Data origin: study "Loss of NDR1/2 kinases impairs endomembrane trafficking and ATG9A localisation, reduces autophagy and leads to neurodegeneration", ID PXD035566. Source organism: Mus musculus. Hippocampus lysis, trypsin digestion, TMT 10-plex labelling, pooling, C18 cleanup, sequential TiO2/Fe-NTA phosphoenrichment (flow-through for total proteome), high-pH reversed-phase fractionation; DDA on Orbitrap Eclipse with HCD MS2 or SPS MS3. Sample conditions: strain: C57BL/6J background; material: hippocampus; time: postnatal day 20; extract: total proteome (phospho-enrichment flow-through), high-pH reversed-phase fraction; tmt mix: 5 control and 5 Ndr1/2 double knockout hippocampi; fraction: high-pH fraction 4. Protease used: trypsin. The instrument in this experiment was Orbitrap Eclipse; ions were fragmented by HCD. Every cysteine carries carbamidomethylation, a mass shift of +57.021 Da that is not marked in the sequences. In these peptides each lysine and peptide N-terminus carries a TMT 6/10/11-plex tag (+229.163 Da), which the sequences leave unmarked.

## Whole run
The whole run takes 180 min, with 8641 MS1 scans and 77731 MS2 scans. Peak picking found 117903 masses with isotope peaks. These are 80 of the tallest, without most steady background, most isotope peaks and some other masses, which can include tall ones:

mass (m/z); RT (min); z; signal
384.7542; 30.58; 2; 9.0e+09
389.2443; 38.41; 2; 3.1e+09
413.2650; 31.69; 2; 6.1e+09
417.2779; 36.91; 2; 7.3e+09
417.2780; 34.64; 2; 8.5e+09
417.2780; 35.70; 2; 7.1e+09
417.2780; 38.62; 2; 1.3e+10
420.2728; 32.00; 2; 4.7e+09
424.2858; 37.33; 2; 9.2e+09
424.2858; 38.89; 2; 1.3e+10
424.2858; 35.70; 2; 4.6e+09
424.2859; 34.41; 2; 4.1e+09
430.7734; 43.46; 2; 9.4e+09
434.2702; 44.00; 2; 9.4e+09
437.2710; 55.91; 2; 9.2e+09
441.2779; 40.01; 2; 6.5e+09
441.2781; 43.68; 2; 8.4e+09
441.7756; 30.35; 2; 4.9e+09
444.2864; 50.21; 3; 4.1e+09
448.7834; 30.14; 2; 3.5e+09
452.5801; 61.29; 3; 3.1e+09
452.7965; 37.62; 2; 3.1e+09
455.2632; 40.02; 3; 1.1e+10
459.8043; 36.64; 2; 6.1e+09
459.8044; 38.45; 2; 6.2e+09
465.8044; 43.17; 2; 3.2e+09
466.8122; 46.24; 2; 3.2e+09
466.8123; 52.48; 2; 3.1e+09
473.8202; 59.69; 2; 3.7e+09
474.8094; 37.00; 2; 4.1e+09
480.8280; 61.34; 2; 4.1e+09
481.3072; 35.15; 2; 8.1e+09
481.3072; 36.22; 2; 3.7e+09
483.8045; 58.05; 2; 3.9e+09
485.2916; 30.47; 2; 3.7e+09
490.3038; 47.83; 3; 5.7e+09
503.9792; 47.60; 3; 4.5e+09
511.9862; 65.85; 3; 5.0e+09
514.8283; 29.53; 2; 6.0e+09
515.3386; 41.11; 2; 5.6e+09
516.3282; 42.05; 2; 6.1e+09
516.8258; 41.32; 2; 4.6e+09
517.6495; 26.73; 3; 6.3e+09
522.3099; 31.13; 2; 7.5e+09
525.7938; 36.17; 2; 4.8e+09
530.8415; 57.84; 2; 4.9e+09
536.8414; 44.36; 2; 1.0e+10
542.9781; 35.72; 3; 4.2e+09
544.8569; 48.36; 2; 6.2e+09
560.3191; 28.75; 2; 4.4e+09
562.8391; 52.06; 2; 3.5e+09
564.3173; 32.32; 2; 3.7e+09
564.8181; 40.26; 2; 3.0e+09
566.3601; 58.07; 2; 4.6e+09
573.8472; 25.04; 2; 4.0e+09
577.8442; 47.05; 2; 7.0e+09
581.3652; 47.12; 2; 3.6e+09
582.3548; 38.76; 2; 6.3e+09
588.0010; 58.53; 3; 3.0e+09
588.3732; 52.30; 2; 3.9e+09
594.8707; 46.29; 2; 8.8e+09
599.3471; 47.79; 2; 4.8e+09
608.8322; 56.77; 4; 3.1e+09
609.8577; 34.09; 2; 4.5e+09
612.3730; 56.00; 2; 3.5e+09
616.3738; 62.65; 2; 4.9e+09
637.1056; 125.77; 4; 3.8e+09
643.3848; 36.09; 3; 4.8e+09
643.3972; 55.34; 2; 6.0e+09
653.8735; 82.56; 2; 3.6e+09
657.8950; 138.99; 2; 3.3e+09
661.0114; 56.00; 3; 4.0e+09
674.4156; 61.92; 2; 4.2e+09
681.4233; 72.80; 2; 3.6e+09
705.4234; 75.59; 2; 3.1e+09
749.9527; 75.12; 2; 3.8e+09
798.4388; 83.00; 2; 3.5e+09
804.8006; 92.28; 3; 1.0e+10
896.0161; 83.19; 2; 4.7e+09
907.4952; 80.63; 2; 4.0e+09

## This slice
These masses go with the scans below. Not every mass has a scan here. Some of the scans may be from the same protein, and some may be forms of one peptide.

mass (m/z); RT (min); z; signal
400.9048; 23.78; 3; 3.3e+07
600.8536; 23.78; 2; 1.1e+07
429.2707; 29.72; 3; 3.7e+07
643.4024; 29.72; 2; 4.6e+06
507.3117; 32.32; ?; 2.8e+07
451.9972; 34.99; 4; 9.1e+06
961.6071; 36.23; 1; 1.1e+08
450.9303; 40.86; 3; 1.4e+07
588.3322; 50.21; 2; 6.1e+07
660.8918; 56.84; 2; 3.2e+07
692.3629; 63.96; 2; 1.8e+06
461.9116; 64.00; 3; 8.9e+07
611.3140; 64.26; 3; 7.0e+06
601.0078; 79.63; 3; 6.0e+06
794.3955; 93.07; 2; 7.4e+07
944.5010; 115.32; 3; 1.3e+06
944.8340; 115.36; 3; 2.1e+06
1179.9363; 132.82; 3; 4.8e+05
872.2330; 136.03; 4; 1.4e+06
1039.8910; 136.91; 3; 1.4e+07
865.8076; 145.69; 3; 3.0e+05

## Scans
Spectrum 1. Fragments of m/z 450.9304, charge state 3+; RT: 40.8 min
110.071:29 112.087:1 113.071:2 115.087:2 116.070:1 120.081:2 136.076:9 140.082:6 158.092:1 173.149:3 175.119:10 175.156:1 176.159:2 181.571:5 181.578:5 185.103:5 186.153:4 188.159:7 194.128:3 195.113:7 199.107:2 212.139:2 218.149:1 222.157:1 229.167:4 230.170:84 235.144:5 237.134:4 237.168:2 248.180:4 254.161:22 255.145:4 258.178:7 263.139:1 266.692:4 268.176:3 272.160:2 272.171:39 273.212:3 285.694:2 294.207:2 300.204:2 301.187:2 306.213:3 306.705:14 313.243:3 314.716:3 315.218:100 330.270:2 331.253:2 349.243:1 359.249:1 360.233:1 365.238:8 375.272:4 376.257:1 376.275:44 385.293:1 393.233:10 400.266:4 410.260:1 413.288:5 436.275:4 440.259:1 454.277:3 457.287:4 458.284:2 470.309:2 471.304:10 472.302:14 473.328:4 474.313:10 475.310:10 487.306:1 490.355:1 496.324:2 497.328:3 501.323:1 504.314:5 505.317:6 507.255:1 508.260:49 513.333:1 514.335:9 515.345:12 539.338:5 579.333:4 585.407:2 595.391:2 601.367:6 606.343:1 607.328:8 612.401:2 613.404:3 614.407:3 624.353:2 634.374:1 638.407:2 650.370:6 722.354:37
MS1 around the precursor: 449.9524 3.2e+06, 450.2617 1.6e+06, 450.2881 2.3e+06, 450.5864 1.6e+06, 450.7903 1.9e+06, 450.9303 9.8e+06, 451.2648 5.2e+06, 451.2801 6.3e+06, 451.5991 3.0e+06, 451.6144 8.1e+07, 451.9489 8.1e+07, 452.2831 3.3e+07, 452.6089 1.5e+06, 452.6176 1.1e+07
Likeliest peptide: YDVDPRK
Probability: 80%
Also possible: none found
Fragment assignments:
immonium R-NH3 112.087
immonium Y 136.076
intact tag 230.170
int PR 254.161
y2-NH3++ 258.178
y2++ 266.692
y3-NH3++ 306.705
y3++ 315.218
y1-NH3 359.249
a1 365.238
y1 376.275
b1 393.233
b2 508.260
y2-NH3 515.345
a3 579.333
b3 607.328
y3-NH3 612.401
b4 722.354

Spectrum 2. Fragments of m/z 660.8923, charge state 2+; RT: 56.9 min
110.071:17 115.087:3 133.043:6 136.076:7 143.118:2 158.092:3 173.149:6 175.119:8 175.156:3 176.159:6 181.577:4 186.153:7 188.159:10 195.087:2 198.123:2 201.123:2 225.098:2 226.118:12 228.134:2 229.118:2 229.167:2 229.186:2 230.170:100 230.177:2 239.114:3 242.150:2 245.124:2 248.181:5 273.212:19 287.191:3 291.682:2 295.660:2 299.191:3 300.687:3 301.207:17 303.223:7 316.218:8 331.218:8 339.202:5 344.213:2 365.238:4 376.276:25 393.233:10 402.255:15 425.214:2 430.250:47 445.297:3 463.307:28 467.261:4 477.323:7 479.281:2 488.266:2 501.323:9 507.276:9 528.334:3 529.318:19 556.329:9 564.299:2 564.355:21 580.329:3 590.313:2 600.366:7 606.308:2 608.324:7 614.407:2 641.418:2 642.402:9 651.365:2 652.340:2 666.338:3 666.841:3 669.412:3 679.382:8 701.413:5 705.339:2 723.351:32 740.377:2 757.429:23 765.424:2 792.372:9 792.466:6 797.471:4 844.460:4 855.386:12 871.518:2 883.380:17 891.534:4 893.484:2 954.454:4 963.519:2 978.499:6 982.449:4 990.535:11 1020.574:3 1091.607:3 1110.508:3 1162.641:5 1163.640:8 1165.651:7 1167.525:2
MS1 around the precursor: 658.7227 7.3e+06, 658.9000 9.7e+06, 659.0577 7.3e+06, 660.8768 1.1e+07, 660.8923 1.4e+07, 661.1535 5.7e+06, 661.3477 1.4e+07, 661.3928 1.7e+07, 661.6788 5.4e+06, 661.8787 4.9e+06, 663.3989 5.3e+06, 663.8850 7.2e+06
Likeliest peptide: AEVLDSTK
Probability: 99%
Also possible: none found
Fragment assignments:
intact tag 230.170
a1 273.212
b1 301.207
y1 376.276
a2 402.255
b2 430.250
y2 477.323
a3 501.323
b3 529.318
y3 564.355
a4 614.407
b4 642.402
y4 679.382
b5 757.429
y5 792.466
b6 844.460
y6 891.534
y7 1020.574
Likely interfering peptide: YNTDCVQGLTHSK [z=3] - y2 463.307, b2 507.276, y3 600.366, b3 608.324, y4 701.413, b4 723.351, y6 871.518, b5 883.380, b6 982.449, b7 1110.508, b8 1167.525

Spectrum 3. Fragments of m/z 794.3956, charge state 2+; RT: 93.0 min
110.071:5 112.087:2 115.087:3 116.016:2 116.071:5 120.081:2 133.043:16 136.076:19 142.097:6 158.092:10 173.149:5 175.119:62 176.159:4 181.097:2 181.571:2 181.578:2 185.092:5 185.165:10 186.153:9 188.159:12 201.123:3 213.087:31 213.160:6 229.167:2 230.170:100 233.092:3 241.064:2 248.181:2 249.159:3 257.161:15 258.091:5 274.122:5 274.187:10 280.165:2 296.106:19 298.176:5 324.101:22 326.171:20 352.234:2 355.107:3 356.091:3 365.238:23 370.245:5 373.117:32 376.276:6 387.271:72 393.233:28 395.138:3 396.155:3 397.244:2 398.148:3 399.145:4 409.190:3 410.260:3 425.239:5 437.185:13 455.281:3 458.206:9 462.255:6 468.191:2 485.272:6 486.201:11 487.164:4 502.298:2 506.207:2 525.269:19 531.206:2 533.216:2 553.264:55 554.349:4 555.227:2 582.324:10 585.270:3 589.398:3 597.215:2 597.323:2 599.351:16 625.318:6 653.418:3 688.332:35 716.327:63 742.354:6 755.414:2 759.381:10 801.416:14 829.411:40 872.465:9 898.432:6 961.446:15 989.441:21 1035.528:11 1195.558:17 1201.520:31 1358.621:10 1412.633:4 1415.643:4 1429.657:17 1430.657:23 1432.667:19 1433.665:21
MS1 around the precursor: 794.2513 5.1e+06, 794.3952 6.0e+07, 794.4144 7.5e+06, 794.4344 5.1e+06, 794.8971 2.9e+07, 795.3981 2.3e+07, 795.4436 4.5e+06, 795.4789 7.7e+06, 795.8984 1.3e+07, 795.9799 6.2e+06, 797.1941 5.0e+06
Likeliest peptide: YCYICPDIVR
Probability: 99%
Also possible: none found
Fragment assignments:
immonium R-NH3 112.087
immonium C(cam) 133.043
immonium Y 136.076
y1-NH3 158.092
y1 175.119
int PD-CO 185.092
int IV-CO 185.165
int PD 213.087
int IV 213.160
intact tag 230.170
y2-NH3 257.161
int CP 258.091
int IC 274.122
y2 274.187
int CY-CO 296.106
int CY 324.101
int PDI 326.171
a1 365.238
y3-NH3 370.245
int CPD 373.117
y3 387.271
b1 393.233
int PDIV 425.239
int CYI 437.185
y4-NH3 485.272
int ICPD 486.201
y4 502.298
a2 525.269
b2 553.264
y5-NH3 582.324
int CYIC 597.215
y5 599.351
a3 688.332
b3 716.327
y6-NH3 742.354
y6 759.381
a4 801.416
b4 829.411
y7 872.465
a5 961.446
b5 989.441
y8 1035.528
y9 1195.558
b7 1201.520

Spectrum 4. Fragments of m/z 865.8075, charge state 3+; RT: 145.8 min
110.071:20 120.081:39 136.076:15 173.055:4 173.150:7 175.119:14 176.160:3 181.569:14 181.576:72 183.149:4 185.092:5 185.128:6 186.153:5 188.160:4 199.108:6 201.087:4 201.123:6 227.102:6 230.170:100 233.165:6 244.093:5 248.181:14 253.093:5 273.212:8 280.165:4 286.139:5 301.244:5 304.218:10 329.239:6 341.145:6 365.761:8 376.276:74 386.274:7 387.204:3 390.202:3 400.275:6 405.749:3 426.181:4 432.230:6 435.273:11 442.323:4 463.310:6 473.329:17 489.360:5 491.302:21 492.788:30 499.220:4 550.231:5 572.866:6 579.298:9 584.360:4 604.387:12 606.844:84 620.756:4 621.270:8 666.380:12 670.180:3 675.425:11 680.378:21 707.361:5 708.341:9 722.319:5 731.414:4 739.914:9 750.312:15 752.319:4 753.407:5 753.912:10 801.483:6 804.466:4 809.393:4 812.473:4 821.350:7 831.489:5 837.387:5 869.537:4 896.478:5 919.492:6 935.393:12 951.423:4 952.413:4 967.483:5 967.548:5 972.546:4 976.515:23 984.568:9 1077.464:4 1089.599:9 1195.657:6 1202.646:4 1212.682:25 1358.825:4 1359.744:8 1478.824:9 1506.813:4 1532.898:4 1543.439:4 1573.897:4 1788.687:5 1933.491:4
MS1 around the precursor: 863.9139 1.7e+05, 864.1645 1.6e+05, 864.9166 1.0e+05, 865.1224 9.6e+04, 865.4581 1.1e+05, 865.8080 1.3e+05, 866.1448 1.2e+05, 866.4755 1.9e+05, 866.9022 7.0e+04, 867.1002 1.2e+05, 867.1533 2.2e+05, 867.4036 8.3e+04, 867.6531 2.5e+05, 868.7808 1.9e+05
Likeliest peptide: VLRGVDDLDFFIGDEAIDK
Probability: 99%
Also possible: none found
Fragment assignments:
immonium F 120.081
int GD 173.055
int AI 185.128
int EA 201.087
intact tag 230.170
int IGD 286.139
a1 301.244
b1 329.239
y1 376.276
b6++ 435.273
b2 442.323
y2 491.302
b7++ 492.788
y3 604.387
b9++ 606.844
y4 675.425
b10++ 680.378
b11++ 753.912
y5 804.466
b6 869.537
b14++ 896.478
y6 919.492
b7-NH3 967.548
y7 976.515
b7 984.568
y8 1089.599
b9-NH3 1195.657
b9 1212.682
b10 1359.744
a11 1478.824
b11 1506.813

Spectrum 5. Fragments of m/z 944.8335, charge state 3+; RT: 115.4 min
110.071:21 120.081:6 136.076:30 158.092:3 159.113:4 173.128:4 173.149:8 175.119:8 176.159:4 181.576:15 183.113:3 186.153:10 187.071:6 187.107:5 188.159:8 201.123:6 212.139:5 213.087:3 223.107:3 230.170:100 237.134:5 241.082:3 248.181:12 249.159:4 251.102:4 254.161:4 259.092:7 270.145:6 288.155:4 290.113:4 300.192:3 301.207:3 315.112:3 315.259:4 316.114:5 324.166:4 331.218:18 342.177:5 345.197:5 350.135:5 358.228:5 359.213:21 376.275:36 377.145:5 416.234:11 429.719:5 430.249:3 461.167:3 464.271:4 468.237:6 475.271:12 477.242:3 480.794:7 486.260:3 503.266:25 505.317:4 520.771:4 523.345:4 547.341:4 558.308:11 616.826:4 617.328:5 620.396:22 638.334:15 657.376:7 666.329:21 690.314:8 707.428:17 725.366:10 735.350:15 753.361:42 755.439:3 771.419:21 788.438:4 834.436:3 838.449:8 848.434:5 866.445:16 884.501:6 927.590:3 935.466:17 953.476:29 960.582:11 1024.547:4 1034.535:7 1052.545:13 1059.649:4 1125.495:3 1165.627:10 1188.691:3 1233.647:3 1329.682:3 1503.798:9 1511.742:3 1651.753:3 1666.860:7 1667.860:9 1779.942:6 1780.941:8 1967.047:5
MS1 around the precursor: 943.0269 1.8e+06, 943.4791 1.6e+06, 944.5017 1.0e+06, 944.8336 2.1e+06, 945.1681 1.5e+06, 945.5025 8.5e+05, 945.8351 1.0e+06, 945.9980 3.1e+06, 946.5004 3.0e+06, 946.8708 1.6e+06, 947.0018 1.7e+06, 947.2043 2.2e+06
Likeliest peptide: EGSYSISVLYGEEEVPRSPFK isolated at M+1
Probability: 99%
Also possible: none found
Fragment assignments:
immonium F 120.081
immonium Y 136.076
int SV-CO 159.113
int SI-CO 173.128
int SI-H2O 183.113
int GE 187.071
int SV 187.107
int SI 201.123
int SY-CO 223.107
intact tag 230.170
int EE-H2O 241.082
int SY 251.102
int PR 254.161
int EE 259.092
int SIS-H2O 270.145
int SIS 288.155
int ISV 300.192
int GEE 316.114
a1 331.218
int YGE 350.135
b1 359.213
y1 376.275
b2 416.234
a3 475.271
y6++ 480.794
b3 503.266
y2 523.345
y3 620.396
a4 638.334
b4 666.329
y4 707.428
a5 725.366
b5-H2O 735.350
b5 753.361
a6 838.449
b6-H2O 848.434
b6 866.445
b7-H2O 935.466
b7 953.476
y6 960.582
a8 1024.547
b8-H2O 1034.535
b8 1052.545
y7 1059.649
b9 1165.627
y8 1188.691
y11 1503.798
y12 1666.860
y12 isotope 1667.860
y13 1779.942
y13 isotope 1780.941

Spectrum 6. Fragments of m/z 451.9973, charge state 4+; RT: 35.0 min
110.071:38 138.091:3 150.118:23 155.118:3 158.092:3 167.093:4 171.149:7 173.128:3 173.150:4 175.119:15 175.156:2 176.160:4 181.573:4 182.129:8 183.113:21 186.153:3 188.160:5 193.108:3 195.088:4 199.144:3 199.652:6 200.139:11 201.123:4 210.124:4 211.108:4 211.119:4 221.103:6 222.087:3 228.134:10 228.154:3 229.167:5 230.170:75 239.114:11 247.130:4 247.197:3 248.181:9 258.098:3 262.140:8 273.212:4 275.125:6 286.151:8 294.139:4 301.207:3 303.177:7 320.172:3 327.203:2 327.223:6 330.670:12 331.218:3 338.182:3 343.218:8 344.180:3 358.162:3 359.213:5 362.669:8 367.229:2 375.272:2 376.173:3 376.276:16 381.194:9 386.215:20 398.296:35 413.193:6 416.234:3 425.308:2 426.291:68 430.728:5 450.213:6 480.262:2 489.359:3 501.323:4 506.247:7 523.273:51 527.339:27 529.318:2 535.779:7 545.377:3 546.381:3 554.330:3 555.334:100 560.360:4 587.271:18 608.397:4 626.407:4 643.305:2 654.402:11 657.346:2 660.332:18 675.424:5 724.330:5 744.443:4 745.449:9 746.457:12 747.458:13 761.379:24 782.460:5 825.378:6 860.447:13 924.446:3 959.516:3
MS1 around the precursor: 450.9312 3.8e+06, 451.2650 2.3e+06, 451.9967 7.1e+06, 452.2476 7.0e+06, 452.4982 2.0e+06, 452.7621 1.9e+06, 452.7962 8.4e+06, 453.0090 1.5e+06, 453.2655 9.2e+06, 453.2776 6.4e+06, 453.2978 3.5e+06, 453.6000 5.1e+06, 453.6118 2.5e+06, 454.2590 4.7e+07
Likeliest peptide: PVEVQVVTHHM[Oxidation]QR
Probability: 99%
Also possible: none found
Fragment assignments:
immonium H 110.071
y1-NH3 158.092
y1 175.119
intact tag 230.170
y4-CH4SO++ 262.140
y2-NH3 286.151
y4++ 294.139
y2 303.177
int VTH-H2O 320.172
int VQV 327.203
b1 327.223
y5-CH4SO++ 330.670
int VTH 338.182
int THH-H2O 358.162
y5++ 362.669
int THH 376.173
y6-CH4SO++ 381.194
y3-CH4SO 386.215
a2 398.296
y6++ 413.193
b2 426.291
y3 450.213
y4-CH4SO 523.273
a3 527.339
b3 555.334
y4 587.271
a4 626.407
b4 654.402
y5-CH4SO 660.332
y5 724.330
y6-CH4SO 761.379
b5 782.460
y6 825.378
y7-CH4SO 860.447
y7 924.446
y8-CH4SO 959.516

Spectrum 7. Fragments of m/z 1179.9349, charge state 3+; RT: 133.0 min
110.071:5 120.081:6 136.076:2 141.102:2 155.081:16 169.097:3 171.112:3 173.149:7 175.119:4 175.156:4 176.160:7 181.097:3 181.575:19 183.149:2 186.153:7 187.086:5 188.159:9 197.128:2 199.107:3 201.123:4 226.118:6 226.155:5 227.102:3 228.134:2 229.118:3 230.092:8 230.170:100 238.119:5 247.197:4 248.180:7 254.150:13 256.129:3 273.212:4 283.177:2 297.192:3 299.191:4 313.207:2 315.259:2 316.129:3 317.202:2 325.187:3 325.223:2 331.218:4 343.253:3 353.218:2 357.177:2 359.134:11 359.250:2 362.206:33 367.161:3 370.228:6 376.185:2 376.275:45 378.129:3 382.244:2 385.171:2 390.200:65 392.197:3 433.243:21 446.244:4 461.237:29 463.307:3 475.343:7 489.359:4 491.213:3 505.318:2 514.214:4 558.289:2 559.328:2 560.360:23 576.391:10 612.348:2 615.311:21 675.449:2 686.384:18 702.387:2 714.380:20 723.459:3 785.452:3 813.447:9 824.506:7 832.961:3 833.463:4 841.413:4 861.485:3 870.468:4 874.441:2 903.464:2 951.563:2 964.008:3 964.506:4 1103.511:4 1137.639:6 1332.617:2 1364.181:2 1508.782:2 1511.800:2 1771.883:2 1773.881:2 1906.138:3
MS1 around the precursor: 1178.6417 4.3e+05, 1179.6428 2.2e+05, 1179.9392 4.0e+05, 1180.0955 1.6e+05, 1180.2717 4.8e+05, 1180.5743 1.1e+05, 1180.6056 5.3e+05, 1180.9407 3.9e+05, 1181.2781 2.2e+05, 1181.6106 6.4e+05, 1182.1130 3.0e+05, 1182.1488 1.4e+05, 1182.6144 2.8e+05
Likeliest peptide: CAPGVVGPTEADIDFDIIRNDNDTFTVK
Probability: 99%
Also possible: none found
Fragment assignments:
immonium F 120.081
int APG 226.118
intact tag 230.170
int GPT-H2O 238.119
int PGV 254.150
int GPT 256.129
int APGV 325.187
int PGVV 353.218
y1-NH3 359.250
a1 362.206
int IDF 376.185
y1 376.275
int DFD 378.129
int GPTE 385.171
b1 390.200
a2 433.243
b2 461.237
y2 475.343
int DIDF 491.213
int PTEAD 514.214
b3 558.289
y3 576.391
b4 615.311
a5 686.384
b5 714.380
y4 723.459
a6 785.452
b6 813.447
y5 824.506
y12++ 832.961
y12++ isotope 833.463
b7 870.468
y14++ 964.008
y14++ isotope 964.506

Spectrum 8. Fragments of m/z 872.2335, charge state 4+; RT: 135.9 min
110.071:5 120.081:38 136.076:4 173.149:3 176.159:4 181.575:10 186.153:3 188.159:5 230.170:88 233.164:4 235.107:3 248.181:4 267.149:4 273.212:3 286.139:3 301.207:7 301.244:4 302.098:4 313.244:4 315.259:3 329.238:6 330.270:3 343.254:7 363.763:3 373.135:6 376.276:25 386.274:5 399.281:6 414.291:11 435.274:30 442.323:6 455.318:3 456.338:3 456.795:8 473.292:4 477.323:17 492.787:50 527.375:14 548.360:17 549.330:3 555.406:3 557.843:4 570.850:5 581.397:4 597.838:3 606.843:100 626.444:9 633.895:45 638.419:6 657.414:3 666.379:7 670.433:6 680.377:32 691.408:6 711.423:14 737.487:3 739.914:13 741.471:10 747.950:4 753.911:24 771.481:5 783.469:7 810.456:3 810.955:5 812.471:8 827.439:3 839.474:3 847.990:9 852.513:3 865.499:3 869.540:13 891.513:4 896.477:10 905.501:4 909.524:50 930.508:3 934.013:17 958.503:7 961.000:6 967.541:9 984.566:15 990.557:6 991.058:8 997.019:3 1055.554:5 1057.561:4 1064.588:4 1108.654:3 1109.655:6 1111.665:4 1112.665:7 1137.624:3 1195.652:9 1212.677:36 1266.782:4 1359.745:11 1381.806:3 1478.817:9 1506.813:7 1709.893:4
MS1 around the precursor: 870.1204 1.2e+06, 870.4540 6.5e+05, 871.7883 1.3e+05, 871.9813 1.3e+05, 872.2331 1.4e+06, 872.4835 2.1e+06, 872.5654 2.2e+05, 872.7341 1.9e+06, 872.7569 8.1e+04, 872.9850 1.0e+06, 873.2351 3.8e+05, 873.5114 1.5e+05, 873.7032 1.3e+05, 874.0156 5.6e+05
Compared with scan 4, this peptide measures about 890.50 Da heavier. The peaks in common include that scan's b9, b9++, b10, b10++, b11, b11++, b14++ and y1. Moved by the same mass: scan 4's y2 to 1381.806 (y8 here).
Likeliest peptide: VLRGVDDLDFFIGDEAIDKPTYATK
Probability: 99%
Also possible: none found
Fragment assignments:
immonium F 120.081
immonium Y 136.076
intact tag 230.170
int YA 235.107
int IGD 286.139
a1 301.244
int GDE 302.098
b1 329.238
int GDEA 373.135
y1 376.276
b6++ 435.274
b2 442.323
int KP 455.318
int DK 473.292
y2 477.323
b7++ 492.787
y3 548.360
b8++ 549.330
b3-NH3 581.397
b9-H2O++ 597.838
b9++ 606.843
y7++ 633.895
b4-NH3 638.419
int AIDK 657.414
b10++ 680.377
y8++ 691.408
y4 711.423
b5-NH3 737.487
y9++ 747.950
b11++ 753.911
y10++ 783.469
b12++ 810.456
b12++ isotope 810.955
y5 812.471
y11-NH3++ 839.474
y11++ 847.990
b6-NH3 852.513
b6 869.540
y6-H2O 891.513
b14++ 896.477
y12++ 905.501
y6 909.524
y13++ 934.013
b15++ 961.000
b7-NH3 967.541
b7 984.566
y14++ 990.557
y14++ isotope 991.058
y16++ 1137.624
b9-NH3 1195.652
b9 1212.677
y7 1266.782
b10 1359.745
y8 1381.806
a11 1478.817
b11 1506.813

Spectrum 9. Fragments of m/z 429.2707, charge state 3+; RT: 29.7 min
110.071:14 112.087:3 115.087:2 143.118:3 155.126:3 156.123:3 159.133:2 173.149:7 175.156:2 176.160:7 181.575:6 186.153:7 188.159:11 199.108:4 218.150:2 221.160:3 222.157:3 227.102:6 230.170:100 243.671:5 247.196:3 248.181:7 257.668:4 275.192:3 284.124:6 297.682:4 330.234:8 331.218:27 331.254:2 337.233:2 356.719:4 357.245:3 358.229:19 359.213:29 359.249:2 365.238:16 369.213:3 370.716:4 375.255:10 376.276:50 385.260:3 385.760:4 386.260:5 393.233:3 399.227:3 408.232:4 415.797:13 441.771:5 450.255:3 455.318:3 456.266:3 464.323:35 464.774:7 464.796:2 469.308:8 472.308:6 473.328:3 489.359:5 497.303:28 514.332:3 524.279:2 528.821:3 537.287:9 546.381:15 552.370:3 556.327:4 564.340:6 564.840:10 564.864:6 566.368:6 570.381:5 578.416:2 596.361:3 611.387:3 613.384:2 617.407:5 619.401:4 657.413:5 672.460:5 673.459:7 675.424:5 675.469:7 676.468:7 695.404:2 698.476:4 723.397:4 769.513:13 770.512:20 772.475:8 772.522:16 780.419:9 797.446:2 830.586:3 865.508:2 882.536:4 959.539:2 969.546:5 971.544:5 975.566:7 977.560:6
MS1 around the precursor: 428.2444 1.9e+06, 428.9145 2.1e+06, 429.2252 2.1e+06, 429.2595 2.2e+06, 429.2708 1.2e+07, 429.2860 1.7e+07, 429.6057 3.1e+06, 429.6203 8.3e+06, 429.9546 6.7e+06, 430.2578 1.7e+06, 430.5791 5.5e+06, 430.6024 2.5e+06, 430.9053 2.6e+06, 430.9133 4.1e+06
Likeliest peptide: QRPEGIK
Probability: 85%
Also possible: none found
Fragment assignments:
immonium R-NH3 112.087
intact tag 230.170
b2++ 257.668
int PEG 284.124
b3-NH3++ 297.682
a1 330.234
b1 358.229
y1-NH3 359.249
b4++ 370.716
y1 376.276
b5++ 399.227
y6++ 464.796
y2 489.359
b2-NH3 497.303
b2 514.332
y3 546.381
b3 611.387
y4-H2O 657.413
y4 675.424
b4-NH3 723.397
y5 772.475
b5-NH3 780.419
b5 797.446

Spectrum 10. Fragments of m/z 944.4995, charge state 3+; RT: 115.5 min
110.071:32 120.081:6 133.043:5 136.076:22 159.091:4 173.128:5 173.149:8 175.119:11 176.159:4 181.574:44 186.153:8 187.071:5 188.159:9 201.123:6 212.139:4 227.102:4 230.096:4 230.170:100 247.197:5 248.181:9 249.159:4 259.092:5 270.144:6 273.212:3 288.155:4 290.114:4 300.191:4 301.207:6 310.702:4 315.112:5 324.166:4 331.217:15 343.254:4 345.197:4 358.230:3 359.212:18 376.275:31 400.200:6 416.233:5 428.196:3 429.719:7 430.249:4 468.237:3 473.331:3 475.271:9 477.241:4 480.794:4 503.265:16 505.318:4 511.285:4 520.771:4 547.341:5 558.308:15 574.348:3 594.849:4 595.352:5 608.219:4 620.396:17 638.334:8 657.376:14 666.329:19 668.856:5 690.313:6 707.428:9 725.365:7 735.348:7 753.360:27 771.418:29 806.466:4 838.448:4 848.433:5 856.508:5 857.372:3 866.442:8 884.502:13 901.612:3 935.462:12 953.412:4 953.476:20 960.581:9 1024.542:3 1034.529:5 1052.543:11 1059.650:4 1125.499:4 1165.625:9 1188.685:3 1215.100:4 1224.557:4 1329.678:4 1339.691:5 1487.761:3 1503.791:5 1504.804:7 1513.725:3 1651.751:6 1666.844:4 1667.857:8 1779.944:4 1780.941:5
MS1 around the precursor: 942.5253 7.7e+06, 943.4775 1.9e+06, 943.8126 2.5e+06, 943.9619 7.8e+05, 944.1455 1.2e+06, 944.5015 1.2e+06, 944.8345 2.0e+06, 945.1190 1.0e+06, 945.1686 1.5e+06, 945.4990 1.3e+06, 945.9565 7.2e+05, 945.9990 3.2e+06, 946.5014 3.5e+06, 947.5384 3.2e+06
Likeliest peptide: EGSYSISVLYGEEEVPRSPFK
Probability: 99%
Also possible: none found
Fragment assignments:
immonium F 120.081
immonium Y 136.076
intact tag 230.170
int SIS-H2O 270.144
int SIS 288.155
int ISV 300.191
y3++ 310.702
a1 331.217
b1 359.212
y1 376.275
b2 416.233
a3 475.271
y6++ 480.794
b3 503.265
y8++ 594.849
y8++ isotope 595.352
y3 620.396
a4 638.334
b4 666.329
y4 707.428
a5 725.365
b5-H2O 735.348
b5 753.360
a6 838.448
b6-H2O 848.433
b6 866.442
b7-H2O 935.462
b7 953.476
y6 960.581
b8-H2O 1034.529
b8 1052.543
y7 1059.650
b9 1165.625
y8 1188.685
y11 1503.791
y11 isotope 1504.804
y13 1779.944
y13 isotope 1780.941

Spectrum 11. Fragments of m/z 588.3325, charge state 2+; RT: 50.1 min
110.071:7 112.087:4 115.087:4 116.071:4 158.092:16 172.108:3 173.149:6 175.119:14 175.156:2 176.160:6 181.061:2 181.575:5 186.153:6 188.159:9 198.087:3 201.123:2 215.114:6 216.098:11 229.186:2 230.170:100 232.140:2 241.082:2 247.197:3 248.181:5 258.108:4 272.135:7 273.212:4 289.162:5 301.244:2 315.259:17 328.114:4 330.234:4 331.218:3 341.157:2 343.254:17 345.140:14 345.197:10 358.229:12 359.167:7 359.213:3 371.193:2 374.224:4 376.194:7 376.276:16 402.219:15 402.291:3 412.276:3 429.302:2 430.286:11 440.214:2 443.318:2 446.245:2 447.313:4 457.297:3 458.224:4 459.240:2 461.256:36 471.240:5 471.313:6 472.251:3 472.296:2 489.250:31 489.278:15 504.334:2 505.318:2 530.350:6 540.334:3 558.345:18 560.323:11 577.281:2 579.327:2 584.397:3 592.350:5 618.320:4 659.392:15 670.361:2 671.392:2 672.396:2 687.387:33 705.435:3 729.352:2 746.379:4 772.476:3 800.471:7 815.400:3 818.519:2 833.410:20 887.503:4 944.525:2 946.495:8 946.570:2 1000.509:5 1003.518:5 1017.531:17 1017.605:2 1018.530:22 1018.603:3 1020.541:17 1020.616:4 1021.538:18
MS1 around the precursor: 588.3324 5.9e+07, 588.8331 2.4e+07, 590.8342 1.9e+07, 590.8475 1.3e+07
Likeliest peptide: LSQELSGGR
Probability: 99%
Also possible: none found
Fragment assignments:
immonium R-NH3 112.087
y1-NH3 158.092
y1 175.119
y2-NH3 215.114
intact tag 230.170
y2 232.140
y3-NH3 272.135
y3 289.162
a1 315.259
b1 343.254
int SQE 345.140
y4-NH3 359.167
int QEL 371.193
y4 376.194
a2 402.291
b2-H2O 412.276
b2 430.286
int SQEL 458.224
y5-NH3 472.251
y5 489.278
a3 530.350
b3-H2O 540.334
b3 558.345
prec-H2O++ 579.327
y6 618.320
a4 659.392
b4-NH3 670.361
b4 687.387
y7-NH3 729.352
y7 746.379
a5 772.476
b5 800.471
y8-H2O 815.400
y8 833.410
b6 887.503
b7 944.525

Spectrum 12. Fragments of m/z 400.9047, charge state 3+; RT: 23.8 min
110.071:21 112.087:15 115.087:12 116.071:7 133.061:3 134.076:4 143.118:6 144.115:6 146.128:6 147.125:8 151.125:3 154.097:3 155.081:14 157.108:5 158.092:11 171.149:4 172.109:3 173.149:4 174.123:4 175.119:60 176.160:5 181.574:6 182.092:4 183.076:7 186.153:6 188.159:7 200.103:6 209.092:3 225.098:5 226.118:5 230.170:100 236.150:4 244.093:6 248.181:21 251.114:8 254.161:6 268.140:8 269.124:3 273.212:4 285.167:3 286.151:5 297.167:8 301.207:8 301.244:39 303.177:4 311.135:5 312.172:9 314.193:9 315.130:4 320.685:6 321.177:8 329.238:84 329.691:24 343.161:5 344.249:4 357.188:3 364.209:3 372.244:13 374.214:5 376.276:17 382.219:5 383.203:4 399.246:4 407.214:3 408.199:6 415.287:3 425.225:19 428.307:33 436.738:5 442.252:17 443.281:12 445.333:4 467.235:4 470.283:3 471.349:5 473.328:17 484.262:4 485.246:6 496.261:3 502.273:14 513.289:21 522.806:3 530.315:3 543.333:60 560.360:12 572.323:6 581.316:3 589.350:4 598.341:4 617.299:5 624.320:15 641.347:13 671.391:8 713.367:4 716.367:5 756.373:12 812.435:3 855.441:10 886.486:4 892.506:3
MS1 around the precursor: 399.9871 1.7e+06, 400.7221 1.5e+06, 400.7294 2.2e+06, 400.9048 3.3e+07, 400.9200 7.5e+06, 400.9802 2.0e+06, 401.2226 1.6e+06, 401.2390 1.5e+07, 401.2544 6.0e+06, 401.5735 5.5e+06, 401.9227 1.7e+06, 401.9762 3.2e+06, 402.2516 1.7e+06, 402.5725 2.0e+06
Likeliest peptide: VVDQAQRR
Probability: 99%
Also possible: none found
Fragment assignments:
immonium R-NH3 112.087
y1-H2O 157.108
y1-NH3 158.092
y1 175.119
intact tag 230.170
a1 301.244
y2-NH3 314.193
int DQA 315.130
y5-NH3++ 321.177
b1 329.238
y5++ 329.691
int VDQ 343.161
b2 428.307
y7++ 436.738
y3-NH3 442.252
int QAQR 484.262
y4-NH3 513.289
y4 530.315
b3 543.333
y5-NH3 641.347
b4 671.391
y6-NH3 756.373
y7-NH3 855.441

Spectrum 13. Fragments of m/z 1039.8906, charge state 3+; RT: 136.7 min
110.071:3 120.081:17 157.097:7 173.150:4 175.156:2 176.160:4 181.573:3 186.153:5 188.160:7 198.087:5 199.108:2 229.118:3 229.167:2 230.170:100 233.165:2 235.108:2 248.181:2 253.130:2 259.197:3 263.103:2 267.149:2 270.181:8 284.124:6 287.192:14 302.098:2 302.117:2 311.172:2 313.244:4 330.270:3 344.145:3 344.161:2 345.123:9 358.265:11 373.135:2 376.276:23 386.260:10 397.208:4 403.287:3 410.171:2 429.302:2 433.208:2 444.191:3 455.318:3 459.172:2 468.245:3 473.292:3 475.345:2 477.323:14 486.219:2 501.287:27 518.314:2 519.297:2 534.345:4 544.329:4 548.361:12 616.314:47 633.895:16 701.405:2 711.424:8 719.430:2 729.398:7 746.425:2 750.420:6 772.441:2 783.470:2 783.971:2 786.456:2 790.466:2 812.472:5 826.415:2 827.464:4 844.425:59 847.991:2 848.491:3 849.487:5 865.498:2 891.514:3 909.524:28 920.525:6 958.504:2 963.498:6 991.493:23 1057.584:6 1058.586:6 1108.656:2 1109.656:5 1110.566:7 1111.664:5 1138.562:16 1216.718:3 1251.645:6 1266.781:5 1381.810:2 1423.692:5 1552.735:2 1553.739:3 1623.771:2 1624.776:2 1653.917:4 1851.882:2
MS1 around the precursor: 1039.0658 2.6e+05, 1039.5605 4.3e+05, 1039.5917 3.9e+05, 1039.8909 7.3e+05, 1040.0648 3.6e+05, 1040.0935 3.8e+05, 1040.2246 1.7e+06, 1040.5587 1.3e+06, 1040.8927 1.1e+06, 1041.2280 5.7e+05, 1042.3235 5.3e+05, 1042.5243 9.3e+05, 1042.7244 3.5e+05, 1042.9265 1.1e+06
Against scan 8, this peptide measures about 368.25 Da lighter. Shared peaks include scan 8's y4, y5, y6, y7, y7++, y8, y10++ and y11++. Shifted by that mass: scan 8's b6 to 501.287 (b3 here), b7 to 616.314 (b4 here), b9 to 844.425 (b6 here), b10 to 991.493 (b7 here), b11 to 1138.562 (b8 here).
Likeliest peptide: GVDDLDFFIGDEAIDKPTYATK
Probability: 99%
Also possible: none found
Fragment assignments:
immonium F 120.081
int PT 199.108
int DL 229.118
intact tag 230.170
int YA 235.108
a1 259.197
int DF 263.103
b1 287.192
int GDE 302.098
int DDL 344.145
a2 358.265
int GDEA 373.135
y1 376.276
b2 386.260
int DFF 410.171
int FIGD 433.208
int KP 455.318
int DDLD 459.172
a3 473.292
y2 477.323
b3 501.287
y3 548.361
b4 616.314
y7++ 633.895
a5 701.405
y4 711.424
int KPTY 719.430
b5 729.398
y10++ 783.470
y10++ isotope 783.971
y5 812.472
b6-H2O 826.415
b6 844.425
y11++ 847.991
y11++ isotope 848.491
y6-H2O 891.514
y6 909.524
a7 963.498
b7 991.493
a8 1110.566
b8 1138.562
b9 1251.645
y7 1266.781
y8 1381.810
b11 1423.692
b12 1552.735
b12 isotope 1553.739
b13 1623.771
b13 isotope 1624.776
b15 1851.882

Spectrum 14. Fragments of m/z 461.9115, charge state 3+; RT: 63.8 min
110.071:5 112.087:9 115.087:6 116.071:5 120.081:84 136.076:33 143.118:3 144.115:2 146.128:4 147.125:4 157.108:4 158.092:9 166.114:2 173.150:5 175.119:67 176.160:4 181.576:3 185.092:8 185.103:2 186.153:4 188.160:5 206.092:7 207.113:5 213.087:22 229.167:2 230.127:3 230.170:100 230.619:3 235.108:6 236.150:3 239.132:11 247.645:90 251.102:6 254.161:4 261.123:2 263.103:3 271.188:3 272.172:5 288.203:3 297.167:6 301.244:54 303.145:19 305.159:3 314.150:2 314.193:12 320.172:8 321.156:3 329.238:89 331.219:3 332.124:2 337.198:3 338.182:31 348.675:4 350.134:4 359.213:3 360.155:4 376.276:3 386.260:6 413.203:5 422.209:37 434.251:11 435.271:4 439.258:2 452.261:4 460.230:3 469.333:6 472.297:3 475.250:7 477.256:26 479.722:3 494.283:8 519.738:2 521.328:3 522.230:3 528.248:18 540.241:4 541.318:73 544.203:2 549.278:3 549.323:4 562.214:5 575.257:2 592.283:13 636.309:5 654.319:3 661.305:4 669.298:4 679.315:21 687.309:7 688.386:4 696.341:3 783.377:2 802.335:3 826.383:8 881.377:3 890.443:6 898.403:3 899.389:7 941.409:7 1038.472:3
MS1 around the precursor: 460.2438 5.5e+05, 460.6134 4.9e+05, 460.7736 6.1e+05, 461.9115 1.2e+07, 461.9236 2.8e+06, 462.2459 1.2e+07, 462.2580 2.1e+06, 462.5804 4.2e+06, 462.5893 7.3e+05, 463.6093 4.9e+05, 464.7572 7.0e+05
Likeliest peptide: VPDFSDYRR
Probability: 99%
Also possible: none found
Fragment assignments:
immonium R-NH3 112.087
immonium F 120.081
immonium Y 136.076
y1-H2O 157.108
y1-NH3 158.092
y2++ 166.114
y1 175.119
int PD-CO 185.092
int FS-CO 207.113
int PD 213.087
intact tag 230.170
int FS 235.108
y3-NH3++ 239.132
y3++ 247.645
int DF 263.103
a1 301.244
y4++ 305.159
y2-NH3 314.193
int YR 320.172
b1 329.238
y2 331.219
int DFS-H2O 332.124
y5++ 348.675
int DFS 350.134
int PDF 360.155
y6-H2O++ 413.203
y6++ 422.209
y3-NH3 477.256
y7++ 479.722
y3 494.283
y8-NH3++ 519.738
int SDYR 522.230
y8++ 528.248
b3 541.318
int PDFSD 562.214
y4-NH3 592.283
y5-NH3 679.315
b4 688.386
y5 696.341
y6-NH3 826.383
b6 890.443
y7-NH3 941.409
y8-NH3 1038.472

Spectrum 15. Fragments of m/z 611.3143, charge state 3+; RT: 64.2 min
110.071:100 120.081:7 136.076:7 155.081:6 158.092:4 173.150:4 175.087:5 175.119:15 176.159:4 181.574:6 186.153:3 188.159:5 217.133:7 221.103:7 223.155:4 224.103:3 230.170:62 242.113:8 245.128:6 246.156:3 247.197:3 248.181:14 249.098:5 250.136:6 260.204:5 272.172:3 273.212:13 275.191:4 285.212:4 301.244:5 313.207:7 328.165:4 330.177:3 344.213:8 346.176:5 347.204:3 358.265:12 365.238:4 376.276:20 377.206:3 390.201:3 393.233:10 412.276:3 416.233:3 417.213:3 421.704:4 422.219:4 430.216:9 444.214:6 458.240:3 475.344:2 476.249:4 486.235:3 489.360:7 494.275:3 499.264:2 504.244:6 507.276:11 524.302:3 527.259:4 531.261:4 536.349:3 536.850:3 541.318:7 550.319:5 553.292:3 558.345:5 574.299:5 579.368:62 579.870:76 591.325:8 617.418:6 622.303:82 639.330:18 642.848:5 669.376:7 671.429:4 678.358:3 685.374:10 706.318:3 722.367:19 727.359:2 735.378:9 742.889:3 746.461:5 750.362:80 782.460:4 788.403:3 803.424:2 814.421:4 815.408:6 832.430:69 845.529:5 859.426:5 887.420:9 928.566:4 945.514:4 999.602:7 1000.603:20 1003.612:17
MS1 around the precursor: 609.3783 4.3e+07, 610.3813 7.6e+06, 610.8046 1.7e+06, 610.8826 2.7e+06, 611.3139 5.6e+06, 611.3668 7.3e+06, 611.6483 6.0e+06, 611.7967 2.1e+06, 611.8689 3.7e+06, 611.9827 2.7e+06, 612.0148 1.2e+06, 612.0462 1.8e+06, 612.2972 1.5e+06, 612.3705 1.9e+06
Likeliest peptide: YNDQHIPGSPFTAR
Probability: 99%
Also possible: none found
Fragment assignments:
immonium H 110.071
immonium F 120.081
immonium Y 136.076
int PG 155.081
y1-NH3 158.092
y1 175.119
int PF-CO 217.133
int PGS-H2O 224.103
intact tag 230.170
int PGS 242.113
int PF 245.128
y2 246.156
int PFT-H2O 328.165
y3-NH3 330.177
int PFT 346.176
y3 347.204
a1 365.238
b1 393.233
int PFTA 417.213
b5++ 444.214
int PGSPF 486.235
y4 494.275
b2 507.276
y5-NH3 574.299
y5 591.325
b3 622.303
y6 678.358
a4 722.367
y7 735.378
b4 750.362
y8-H2O 814.421
y8-NH3 815.408
y8 832.430
a5 859.426
b5 887.420
y9 945.514

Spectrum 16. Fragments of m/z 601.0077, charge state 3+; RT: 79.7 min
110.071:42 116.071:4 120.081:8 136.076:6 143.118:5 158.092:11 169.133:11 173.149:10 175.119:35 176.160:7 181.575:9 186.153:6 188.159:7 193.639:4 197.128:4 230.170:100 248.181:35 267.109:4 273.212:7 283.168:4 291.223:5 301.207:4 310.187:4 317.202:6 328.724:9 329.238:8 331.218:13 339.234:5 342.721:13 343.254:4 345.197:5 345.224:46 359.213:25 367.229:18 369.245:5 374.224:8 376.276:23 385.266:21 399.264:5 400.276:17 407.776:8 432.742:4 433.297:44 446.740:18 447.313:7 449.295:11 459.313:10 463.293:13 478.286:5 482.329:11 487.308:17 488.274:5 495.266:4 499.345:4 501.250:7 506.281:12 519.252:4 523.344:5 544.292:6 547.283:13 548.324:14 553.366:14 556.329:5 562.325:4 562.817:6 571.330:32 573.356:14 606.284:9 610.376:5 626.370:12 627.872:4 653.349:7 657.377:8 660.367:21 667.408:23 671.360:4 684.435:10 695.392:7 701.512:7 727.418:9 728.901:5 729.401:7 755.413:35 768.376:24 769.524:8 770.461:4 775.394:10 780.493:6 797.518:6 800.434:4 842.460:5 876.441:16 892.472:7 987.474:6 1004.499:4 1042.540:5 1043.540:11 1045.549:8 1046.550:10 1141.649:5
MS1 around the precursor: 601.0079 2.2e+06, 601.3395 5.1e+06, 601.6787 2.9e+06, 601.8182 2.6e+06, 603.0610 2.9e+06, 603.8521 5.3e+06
Likeliest peptide: RIANLQTDLSDGLR
Probability: 99%
Also possible: none found
Fragment assignments:
y1-NH3 158.092
y1 175.119
b1++ 193.639
intact tag 230.170
b4++ 342.721
y3 345.224
b5++ 399.264
b6++ 463.293
b2-NH3 482.329
y5 547.283
b3-NH3 553.366
b8-H2O++ 562.325
b8-NH3++ 562.817
b8++ 571.330
b9++ 627.872
y6 660.367
b4-NH3 667.408
b4 684.435
b11++ 728.901
b11++ isotope 729.401
a5 769.524
y7 775.394
b5-NH3 780.493
b5 797.518
y8 876.441
y9-NH3 987.474
y9 1004.499
b8 1141.649

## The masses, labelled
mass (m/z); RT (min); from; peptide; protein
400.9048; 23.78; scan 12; VVDQAQRR; Actr3b
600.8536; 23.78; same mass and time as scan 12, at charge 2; VVDQAQRR; Actr3b
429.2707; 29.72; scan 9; QRPEGIK; -
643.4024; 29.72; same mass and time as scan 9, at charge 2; QRPEGIK; -
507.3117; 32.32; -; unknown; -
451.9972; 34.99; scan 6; PVEVQVVTHHM[Oxidation]QR; Actr3b
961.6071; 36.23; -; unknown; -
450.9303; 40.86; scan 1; YDVDPRK (uncertain); Actr3b, if the peptide is right
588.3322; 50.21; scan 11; LSQELSGGR; Actr3b
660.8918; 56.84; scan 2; AEVLDSTK; Uqcrfs1
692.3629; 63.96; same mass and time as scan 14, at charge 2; VPDFSDYRR; Uqcrfs1
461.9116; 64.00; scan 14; VPDFSDYRR; Uqcrfs1
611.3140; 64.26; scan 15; YNDQHIPGSPFTAR; Flna
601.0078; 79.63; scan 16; RIANLQTDLSDGLR; Flna
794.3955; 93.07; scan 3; YCYICPDIVR; Actr3b
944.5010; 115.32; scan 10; EGSYSISVLYGEEEVPRSPFK; Flna
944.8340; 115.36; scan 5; EGSYSISVLYGEEEVPRSPFK isolated at M+1; Flna
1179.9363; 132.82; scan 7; CAPGVVGPTEADIDFDIIRNDNDTFTVK; Flna
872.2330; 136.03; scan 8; VLRGVDDLDFFIGDEAIDKPTYATK; Actr3b
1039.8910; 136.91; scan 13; GVDDLDFFIGDEAIDKPTYATK; Actr3b
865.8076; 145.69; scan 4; VLRGVDDLDFFIGDEAIDK; Actr3b

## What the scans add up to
- Scans 2 and 14: 2 peptides of Cytochrome b-c1 complex subunit Rieske, mitochondrial (Uqcrfs1, Q9CR68). These scans cover residues 85-101 of its 274 residues.
- Scans 3, 4, 6, 8, 11, 12 and 13: 7 peptides of Actin-related protein 3B (Actr3b, Q641P0). These scans cover residues 43-75, 231-240, 349-357 and 362-374 of its 418 residues. Scan 1 may belong here too.
- Scans 5, 7, 10, 15 and 16: 4 peptides of Filamin-A (Flna, Q8BTM8). These scans cover residues 63-76, 810-837, 1516-1536 and 1938-1951 of its 2647 residues.